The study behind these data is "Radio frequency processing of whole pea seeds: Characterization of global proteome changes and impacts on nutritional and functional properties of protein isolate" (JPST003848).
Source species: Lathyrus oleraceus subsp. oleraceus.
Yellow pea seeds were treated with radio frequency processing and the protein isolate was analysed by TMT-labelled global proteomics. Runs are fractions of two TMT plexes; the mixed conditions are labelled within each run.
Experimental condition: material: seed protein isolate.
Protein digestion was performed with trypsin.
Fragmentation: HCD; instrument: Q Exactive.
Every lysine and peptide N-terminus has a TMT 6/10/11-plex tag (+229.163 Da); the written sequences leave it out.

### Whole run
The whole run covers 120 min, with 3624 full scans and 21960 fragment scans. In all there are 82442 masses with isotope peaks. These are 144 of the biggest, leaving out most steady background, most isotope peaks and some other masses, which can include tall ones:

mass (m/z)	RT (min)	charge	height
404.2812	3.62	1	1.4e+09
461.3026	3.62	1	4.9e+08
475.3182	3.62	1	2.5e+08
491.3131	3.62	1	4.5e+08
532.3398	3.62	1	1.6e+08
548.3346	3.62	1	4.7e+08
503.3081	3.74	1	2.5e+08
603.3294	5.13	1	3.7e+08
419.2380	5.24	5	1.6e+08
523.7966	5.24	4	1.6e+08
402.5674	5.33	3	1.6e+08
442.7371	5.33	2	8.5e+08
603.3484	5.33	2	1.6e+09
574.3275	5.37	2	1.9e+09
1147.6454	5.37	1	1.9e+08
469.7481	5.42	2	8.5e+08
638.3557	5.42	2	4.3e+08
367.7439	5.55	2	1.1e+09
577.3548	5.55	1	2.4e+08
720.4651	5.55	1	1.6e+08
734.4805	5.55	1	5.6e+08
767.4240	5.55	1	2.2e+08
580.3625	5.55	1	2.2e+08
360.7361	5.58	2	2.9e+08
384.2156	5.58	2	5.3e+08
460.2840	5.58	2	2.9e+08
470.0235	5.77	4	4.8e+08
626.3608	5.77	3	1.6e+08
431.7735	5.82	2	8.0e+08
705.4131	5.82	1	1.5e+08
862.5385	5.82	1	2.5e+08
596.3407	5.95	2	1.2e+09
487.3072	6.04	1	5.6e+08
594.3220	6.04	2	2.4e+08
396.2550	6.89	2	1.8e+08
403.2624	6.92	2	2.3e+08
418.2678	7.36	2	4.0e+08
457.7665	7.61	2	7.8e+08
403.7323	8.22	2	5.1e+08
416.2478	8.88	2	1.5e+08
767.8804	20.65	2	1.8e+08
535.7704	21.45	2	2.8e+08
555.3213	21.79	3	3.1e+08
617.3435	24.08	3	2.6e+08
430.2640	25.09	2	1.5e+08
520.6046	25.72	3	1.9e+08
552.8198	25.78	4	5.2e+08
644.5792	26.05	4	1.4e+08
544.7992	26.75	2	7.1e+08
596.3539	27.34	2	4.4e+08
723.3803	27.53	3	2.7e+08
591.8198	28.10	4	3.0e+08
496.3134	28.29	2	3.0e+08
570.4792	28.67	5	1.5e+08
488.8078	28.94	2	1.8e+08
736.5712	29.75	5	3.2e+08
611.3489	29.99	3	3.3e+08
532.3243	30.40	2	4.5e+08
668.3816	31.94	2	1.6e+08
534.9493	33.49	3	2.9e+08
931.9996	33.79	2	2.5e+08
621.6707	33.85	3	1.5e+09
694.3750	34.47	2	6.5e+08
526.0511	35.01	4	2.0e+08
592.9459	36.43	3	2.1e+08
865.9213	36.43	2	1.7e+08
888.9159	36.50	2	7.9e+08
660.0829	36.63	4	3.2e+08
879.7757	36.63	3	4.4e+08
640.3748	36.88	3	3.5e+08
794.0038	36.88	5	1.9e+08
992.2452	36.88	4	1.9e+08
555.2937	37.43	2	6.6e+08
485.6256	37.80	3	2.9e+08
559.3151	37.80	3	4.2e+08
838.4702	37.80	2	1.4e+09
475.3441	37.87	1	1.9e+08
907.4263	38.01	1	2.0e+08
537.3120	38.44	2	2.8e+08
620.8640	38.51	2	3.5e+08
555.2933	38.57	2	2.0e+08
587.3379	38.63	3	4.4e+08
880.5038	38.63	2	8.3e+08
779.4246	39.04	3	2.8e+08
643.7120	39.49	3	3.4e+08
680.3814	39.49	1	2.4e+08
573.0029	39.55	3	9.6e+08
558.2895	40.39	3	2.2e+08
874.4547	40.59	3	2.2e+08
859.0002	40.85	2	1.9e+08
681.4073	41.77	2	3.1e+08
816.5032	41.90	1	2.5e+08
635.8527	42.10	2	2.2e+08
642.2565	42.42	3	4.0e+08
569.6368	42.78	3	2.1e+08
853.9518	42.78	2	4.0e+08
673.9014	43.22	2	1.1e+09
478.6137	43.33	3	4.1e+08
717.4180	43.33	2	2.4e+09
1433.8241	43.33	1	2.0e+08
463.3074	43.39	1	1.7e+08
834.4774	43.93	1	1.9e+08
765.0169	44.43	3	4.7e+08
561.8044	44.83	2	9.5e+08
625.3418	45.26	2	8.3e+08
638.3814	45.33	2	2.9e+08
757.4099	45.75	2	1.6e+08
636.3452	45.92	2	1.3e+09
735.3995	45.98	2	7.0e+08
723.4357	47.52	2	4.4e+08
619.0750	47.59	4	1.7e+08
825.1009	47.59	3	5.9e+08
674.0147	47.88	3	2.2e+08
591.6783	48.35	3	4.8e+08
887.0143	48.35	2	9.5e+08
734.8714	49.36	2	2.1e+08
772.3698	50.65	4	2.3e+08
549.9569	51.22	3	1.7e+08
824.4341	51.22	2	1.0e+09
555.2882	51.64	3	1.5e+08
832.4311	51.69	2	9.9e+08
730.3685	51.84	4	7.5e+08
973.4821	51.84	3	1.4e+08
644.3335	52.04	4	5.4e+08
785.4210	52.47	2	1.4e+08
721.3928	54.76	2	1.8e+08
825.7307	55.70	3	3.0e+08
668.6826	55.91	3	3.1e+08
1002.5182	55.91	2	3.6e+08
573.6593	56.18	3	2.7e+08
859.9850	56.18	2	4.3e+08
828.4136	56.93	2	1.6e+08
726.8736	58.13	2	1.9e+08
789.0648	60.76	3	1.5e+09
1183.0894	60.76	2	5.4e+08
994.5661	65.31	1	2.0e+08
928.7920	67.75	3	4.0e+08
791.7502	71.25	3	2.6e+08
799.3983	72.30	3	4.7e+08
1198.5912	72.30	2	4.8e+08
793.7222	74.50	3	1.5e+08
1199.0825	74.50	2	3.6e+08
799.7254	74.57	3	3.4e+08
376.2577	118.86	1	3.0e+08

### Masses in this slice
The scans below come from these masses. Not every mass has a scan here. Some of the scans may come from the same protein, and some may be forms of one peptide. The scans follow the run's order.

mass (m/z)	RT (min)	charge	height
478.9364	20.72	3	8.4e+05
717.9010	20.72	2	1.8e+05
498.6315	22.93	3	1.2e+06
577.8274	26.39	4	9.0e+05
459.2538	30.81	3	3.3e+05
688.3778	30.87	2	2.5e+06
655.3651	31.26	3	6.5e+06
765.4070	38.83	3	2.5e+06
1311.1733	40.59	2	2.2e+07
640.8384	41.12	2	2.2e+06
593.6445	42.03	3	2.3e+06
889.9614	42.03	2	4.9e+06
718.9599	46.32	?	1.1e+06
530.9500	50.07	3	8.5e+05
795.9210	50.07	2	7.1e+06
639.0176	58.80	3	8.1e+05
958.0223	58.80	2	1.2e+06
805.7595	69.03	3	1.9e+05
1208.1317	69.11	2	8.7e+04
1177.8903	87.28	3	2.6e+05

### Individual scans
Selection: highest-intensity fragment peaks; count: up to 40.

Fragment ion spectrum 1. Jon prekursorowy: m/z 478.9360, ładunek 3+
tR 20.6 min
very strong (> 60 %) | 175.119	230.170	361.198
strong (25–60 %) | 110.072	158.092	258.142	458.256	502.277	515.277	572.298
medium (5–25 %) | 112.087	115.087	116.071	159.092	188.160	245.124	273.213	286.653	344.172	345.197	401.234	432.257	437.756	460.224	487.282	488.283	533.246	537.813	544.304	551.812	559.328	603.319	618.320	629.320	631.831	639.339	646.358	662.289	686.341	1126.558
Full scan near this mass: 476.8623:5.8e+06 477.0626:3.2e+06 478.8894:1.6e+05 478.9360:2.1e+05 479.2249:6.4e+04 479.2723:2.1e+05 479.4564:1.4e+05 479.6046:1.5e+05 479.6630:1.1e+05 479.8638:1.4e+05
Proposed sequence: DDKGEVASR [secure]
From: Uncharacterized protein (KIW84_012355, A0A9D5GW67)
Marked peaks:
y1: 175.119
whole tag: 230.170
b5^2: 502.277
int. VAS: 258.142
y1-NH3: 158.092
b6^2: 551.812
b2: 460.224
immonium R-NH3: 112.087
b1: 345.197
b4^2: 437.756
y4: 432.257
y6: 618.320
y2-NH3: 245.124

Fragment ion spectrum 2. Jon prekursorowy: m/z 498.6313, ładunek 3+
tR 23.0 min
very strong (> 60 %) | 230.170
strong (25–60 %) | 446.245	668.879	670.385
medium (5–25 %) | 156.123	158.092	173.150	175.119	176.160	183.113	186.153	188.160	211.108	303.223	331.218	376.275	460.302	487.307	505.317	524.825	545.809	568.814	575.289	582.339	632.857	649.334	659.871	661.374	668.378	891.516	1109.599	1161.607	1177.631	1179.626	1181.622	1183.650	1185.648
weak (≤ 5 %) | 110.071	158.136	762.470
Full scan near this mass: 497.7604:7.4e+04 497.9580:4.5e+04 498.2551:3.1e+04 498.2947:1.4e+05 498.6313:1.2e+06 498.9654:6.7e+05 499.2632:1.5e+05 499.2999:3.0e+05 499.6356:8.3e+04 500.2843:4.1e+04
Proposed sequence: TDEGKEK [probable]
From: Uncharacterized protein (KIW84_012355, A0A9D5GW67)
Marked peaks:
whole tag: 230.170
b2: 446.245
y1: 376.275
y2: 505.317
b3: 575.289
y4^2: 460.302
y5^2: 524.825
b1: 331.218
a1: 303.223
y6^2: 582.339
y2-H2O: 487.307

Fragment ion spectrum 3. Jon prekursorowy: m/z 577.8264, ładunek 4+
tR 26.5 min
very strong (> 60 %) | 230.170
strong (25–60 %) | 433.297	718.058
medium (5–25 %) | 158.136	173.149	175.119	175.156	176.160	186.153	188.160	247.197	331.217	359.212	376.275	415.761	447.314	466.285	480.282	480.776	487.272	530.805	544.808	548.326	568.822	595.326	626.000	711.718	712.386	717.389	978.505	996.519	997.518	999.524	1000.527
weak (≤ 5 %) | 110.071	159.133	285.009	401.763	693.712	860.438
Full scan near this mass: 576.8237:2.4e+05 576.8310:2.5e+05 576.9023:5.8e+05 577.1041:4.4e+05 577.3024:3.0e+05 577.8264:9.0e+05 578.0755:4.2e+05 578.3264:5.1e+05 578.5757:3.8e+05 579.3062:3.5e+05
Proposed sequence: GKGEEEEGEKDGK [probable]
From: Uncharacterized protein (KIW84_012355, A0A9D5GW67)
Marked peaks:
whole tag: 230.170
y2: 433.297
y1: 376.275
y3: 548.326
b11^3: 626.000
b4^2: 415.761
b5^2: 480.282
b6^2: 544.808

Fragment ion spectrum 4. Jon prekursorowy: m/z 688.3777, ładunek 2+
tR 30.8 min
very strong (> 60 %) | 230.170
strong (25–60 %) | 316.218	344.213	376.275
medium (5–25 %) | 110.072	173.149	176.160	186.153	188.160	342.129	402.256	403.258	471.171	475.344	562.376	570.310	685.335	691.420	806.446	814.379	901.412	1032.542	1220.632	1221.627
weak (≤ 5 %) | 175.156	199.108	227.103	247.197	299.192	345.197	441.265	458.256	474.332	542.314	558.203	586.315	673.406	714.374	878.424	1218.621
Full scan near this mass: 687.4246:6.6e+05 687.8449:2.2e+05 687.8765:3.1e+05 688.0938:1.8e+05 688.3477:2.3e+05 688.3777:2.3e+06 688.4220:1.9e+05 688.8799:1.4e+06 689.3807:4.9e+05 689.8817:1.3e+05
Proposed sequence: NPEDESVK [secure]
From: Endoplasmin homolog (KIW84_060072, A0A9D4VYL1)
Marked peaks:
whole tag: 230.170
b1: 344.213
y1: 376.275
a1: 316.218
y7: 1032.542
b4: 685.335
y4: 691.420
y3: 562.376
int. PED: 342.129
y2: 475.344
b6: 901.412
y5: 806.446
b5: 814.379
int. PEDE: 471.171
b3: 570.310
int. PE-CO: 199.108
int. PE: 227.103
y4-H2O: 673.406
b2: 441.265
a3: 542.314
int. PEDES: 558.203

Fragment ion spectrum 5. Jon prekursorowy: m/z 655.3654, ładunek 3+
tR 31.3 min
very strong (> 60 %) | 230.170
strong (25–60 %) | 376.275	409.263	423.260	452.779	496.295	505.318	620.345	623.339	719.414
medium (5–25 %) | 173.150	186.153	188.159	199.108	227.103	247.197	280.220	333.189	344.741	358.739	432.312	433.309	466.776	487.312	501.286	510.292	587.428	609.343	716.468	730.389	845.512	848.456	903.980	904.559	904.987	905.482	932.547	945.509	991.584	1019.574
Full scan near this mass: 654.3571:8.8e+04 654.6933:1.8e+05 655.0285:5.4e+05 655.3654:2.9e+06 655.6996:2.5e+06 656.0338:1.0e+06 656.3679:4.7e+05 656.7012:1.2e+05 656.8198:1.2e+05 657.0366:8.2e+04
Proposed sequence: KEESSPEVDEK [secure]
From: Endoplasmin homolog (KIW84_060072, A0A9D4VYL1)
Marked peaks:
whole tag: 230.170
y2: 505.318
y3: 620.345
y1: 376.275
b3^2: 423.260
b7^2: 623.339
y4: 719.414
b4^2: 466.776
int. PE: 227.103
b5^2: 510.292
y6: 945.509
b2^2: 358.739
int. PE-CO: 199.108
a5: 991.584
y5: 848.456
b3: 845.512
b9^2: 730.389
b1: 587.428
b5: 1019.574
b5-H2O^2: 501.286
b2: 716.468
b4: 932.547
y2-H2O: 487.312

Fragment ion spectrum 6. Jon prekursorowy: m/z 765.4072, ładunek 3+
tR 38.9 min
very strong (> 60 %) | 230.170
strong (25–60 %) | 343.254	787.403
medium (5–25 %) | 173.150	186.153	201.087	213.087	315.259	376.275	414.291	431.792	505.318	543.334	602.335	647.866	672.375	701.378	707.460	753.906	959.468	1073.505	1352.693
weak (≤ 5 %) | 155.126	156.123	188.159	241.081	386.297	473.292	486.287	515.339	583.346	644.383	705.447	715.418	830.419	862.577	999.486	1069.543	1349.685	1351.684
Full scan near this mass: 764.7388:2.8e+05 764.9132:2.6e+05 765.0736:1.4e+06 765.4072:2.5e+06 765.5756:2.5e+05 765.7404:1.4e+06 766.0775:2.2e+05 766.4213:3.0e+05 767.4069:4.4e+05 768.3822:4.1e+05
Proposed sequence: LAEEDPDESTDKEK via the M+1 peak [secure]
From: Endoplasmin homolog (KIW84_060072, A0A9D4VYL1)
Marked peaks:
whole tag: 230.170
b5: 787.403
b1: 343.254
y3^2: 431.792
a1: 315.259
y9^2: 753.906
y1: 376.275
b3: 543.334
b2: 414.291
int. DKE: 602.335
y7^2: 647.866
y2: 505.318
b4: 672.375
int. DP: 213.087
int. AE: 201.087
b13^2: 959.468
b7: 999.486
a3: 515.339
a2: 386.297
y3: 862.577
y6^2: 583.346
a4: 644.383
int. DK: 473.292

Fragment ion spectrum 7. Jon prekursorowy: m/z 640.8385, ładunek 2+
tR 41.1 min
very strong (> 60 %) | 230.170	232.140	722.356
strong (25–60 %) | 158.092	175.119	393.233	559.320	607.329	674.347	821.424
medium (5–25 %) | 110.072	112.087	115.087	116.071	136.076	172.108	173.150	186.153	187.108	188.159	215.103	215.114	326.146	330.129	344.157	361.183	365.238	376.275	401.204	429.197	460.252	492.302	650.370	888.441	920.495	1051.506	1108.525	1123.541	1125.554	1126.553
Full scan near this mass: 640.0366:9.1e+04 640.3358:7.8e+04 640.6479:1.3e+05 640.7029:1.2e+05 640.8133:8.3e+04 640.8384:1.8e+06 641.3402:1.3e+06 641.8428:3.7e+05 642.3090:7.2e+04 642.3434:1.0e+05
Proposed sequence: YVDDVVEGR [secure]
From: Eukaryotic translation initiation factor 3 subunit F (KIW84_053718, A0A9D4WTV4)
Marked peaks:
b4: 722.356
whole tag: 230.170
y2: 232.140
y5: 559.320
y1: 175.119
b1: 393.233
b3: 607.329
y1-NH3: 158.092
y6: 674.347
b5: 821.424
int. VDD: 330.129
a1: 365.238
y2-NH3: 215.114
b2: 492.302
immonium Y: 136.076
immonium R-NH3: 112.087
int. VD: 215.103
y3-NH3: 344.157
y8: 888.441
y3: 361.183
b6: 920.495
int. VD-CO: 187.108
y4: 460.252
int. VDDV: 429.197

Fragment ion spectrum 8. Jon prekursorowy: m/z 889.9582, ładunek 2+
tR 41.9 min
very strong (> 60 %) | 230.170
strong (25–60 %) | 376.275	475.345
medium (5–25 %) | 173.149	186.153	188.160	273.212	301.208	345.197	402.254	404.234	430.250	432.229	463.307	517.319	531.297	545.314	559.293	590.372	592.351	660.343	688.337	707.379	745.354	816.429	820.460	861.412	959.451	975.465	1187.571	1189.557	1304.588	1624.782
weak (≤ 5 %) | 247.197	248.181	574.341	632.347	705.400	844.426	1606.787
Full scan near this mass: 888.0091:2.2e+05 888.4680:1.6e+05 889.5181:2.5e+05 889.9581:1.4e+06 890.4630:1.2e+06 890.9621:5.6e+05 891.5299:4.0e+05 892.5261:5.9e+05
Proposed sequence: DSLSNDNVDDVK [probable]
From: Endoplasmin homolog (KIW84_060072, A0A9D4VYL1)
Marked peaks:
whole tag: 230.170
y1: 376.275
y2: 475.345
b1: 345.197
b2: 432.229
b6: 861.412
y3: 590.372
a3: 517.319
a2: 404.234
b3: 545.314
b10: 1304.588
b9: 1189.557
b7: 975.465
b4: 632.347
y4: 705.400

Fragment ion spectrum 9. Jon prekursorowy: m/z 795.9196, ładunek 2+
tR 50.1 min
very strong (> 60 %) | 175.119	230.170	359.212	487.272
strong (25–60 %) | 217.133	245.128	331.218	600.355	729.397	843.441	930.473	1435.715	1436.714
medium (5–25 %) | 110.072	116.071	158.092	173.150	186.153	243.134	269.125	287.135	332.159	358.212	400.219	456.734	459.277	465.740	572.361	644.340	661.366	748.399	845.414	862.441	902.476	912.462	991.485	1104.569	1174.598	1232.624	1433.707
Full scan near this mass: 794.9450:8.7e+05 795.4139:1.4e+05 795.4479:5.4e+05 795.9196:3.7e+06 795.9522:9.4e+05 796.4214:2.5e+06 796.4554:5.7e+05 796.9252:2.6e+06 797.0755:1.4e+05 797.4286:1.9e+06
Proposed sequence: EQLENSPFLER [secure]
From: Endoplasmin homolog (KIW84_060072, A0A9D4VYL1)
Marked peaks:
whole tag: 230.170
y1: 175.119
b2: 487.272
b1: 359.212
b4: 729.397
a1: 331.218
b6: 930.473
b5: 843.441
int. PF: 245.128
b3: 600.355
int. PF-CO: 217.133
y7: 862.441
b6-H2O: 912.462
y5: 661.366
y5-NH3: 644.340
int. LE: 243.134
int. PFL: 358.212
y6: 748.399
y1-NH3: 158.092
a2: 459.277
a3: 572.361
y8: 991.485
a6: 902.476
y10: 1232.624
y3-NH3: 400.219
y2-NH3: 287.135
y7-NH3: 845.414
int. SPF: 332.159
y9: 1104.569
b8: 1174.598

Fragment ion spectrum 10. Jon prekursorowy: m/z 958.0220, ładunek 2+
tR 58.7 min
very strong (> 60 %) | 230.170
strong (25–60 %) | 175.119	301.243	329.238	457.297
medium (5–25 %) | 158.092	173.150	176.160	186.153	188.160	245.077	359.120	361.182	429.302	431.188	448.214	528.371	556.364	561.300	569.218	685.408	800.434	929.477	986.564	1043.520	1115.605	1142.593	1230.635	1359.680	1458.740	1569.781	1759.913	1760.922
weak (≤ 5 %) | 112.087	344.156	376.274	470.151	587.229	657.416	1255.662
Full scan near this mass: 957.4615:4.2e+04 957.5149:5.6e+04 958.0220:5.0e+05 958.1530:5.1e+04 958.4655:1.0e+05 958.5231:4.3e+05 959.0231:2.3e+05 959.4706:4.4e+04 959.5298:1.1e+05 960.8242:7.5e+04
Proposed sequence: VQVEDENVLVISGER [secure]
From: SHSP domain-containing protein (KIW84_060603, A0A9D4W3E6)
Marked peaks:
whole tag: 230.170
a1: 301.243
b2: 457.297
b1: 329.238
y1: 175.119
b7: 1043.520
b5: 800.434
y10: 1115.605
b4: 685.408
b3: 556.364
b6: 929.477
b8: 1142.593
y1-NH3: 158.092
y4-NH3: 431.188
y9: 986.564
int. ED: 245.077
a2: 429.302
y3: 361.182
a3: 528.371
y12: 1359.680
y5: 561.300
y4: 448.214
y14-NH3: 1569.781
y13: 1458.740
int. DEN: 359.120
y11: 1230.635
immonium R-NH3: 112.087
a4: 657.416
b9: 1255.662
y3-NH3: 344.156

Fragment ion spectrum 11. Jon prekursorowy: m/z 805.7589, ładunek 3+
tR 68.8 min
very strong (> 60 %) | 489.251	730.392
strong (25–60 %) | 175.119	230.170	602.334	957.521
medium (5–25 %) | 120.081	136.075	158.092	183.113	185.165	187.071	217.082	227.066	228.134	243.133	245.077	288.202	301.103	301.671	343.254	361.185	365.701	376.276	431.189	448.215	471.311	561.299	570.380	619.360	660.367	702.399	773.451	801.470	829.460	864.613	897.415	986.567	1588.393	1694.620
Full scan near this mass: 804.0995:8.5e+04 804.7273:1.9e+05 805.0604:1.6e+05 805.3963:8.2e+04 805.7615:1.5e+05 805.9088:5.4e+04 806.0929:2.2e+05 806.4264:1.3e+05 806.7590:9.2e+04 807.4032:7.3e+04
Against scan 10, this peptide measures about 500.23 Da heavier. Shared peaks include that scan's y1, y3, y4, y5 and y9. Shifted by that mass: that scan's b1 to 829.460 (b6 here), b2 to 957.521 (b7 here).
Proposed sequence: SGDIQVQVEDENVLVISGER [secure]
From: SHSP domain-containing protein (KIW84_060603, A0A9D4W3E6)
Marked peaks:
b3: 489.251
b5: 730.392
b4: 602.334
y1: 175.119
whole tag: 230.170
b7: 957.521
y7: 773.451
y5: 561.299
y4: 448.215
b6: 829.460
a5: 702.399
y1-NH3: 158.092
y6: 660.367
y9: 986.567
y3: 361.185
int. QV: 228.134
int. ED: 245.077
a6: 801.470
int. ED-H2O: 227.066
int. GE: 187.071
y4-NH3: 431.189
int. ED-CO: 217.082

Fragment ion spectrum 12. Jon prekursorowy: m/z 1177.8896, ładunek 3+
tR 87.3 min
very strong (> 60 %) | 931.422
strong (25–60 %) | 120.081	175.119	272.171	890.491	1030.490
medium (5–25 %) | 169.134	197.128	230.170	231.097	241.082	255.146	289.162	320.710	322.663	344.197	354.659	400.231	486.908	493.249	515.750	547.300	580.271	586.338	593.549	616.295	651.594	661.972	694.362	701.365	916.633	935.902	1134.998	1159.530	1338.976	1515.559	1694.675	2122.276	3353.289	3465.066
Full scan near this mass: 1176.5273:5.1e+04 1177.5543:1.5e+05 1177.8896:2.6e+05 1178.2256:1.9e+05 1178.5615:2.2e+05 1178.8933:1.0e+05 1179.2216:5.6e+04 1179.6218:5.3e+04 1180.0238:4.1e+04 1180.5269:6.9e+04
Proposed sequence: AIGDDDDVEASSATLMETEEGFQPVFFQPR via the M+1 peak [probable]
From: DNA damage-binding protein 1 (KIW84_066389, A0A9D5AB44)
Marked peaks:
b7: 931.422
y2: 272.171
y7: 890.491
b8: 1030.490
immonium F: 120.081
y1: 175.119
b9: 1159.530
whole tag: 230.170
b4: 586.338
int. PV-CO: 169.134
y5: 694.362
b5: 701.365
int. PV: 197.128
y2-NH3: 255.146
y3: 400.231
y4: 547.300
int. ET: 231.097
int. PVF: 344.197

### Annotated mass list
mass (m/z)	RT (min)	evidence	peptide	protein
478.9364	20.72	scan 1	DDKGEVASR	Uncharacterized protein (A0A9D5GW67)
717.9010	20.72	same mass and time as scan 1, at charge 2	DDKGEVASR	Uncharacterized protein (A0A9D5GW67)
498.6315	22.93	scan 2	TDEGKEK	Uncharacterized protein (A0A9D5GW67)
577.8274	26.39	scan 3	GKGEEEEGEKDGK	Uncharacterized protein (A0A9D5GW67)
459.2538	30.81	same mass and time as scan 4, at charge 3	NPEDESVK	Endoplasmin homolog (A0A9D4VYL1)
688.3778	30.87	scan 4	NPEDESVK	Endoplasmin homolog (A0A9D4VYL1)
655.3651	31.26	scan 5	KEESSPEVDEK	Endoplasmin homolog (A0A9D4VYL1)
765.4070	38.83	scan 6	LAEEDPDESTDKEK via the M+1 peak	Endoplasmin homolog (A0A9D4VYL1)
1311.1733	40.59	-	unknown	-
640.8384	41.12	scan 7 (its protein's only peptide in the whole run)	YVDDVVEGR	Eukaryotic translation initiation factor 3 subunit F (A0A9D4WTV4) (rests on one peptide)
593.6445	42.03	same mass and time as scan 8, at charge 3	DSLSNDNVDDVK	Endoplasmin homolog (A0A9D4VYL1)
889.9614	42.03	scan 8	DSLSNDNVDDVK	Endoplasmin homolog (A0A9D4VYL1)
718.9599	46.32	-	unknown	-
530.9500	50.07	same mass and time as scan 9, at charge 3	EQLENSPFLER	Endoplasmin homolog (A0A9D4VYL1)
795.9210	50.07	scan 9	EQLENSPFLER	Endoplasmin homolog (A0A9D4VYL1)
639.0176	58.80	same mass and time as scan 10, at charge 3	VQVEDENVLVISGER	SHSP domain-containing protein (A0A9D4W3E6)
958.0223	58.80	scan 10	VQVEDENVLVISGER	SHSP domain-containing protein (A0A9D4W3E6)
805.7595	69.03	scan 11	SGDIQVQVEDENVLVISGER	SHSP domain-containing protein (A0A9D4W3E6)
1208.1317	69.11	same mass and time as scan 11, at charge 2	SGDIQVQVEDENVLVISGER	SHSP domain-containing protein (A0A9D4W3E6)
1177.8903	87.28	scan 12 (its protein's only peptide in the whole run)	AIGDDDDVEASSATLMETEEGFQPVFFQPR via the M+1 peak	DNA damage-binding protein 1 (A0A9D5AB44) (rests on one peptide)

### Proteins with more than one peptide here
- Scans 1, 2 and 3: 3 peptides of Uncharacterized protein (KIW84_012355, A0A9D5GW67). These scans cover residues 265-271, 281-293 and 303-311 of its 403 residues.
- Scans 4, 5, 6, 8 and 9: 5 peptides of Endoplasmin homolog (KIW84_060072, A0A9D4VYL1). These scans cover residues 485-509, 579-589, 652-663 and 729-736 of its 817 residues.
- Scans 10 and 11: 2 peptides of SHSP domain-containing protein (KIW84_060603, A0A9D4W3E6). These scans cover residues 73-92 of its 160 residues.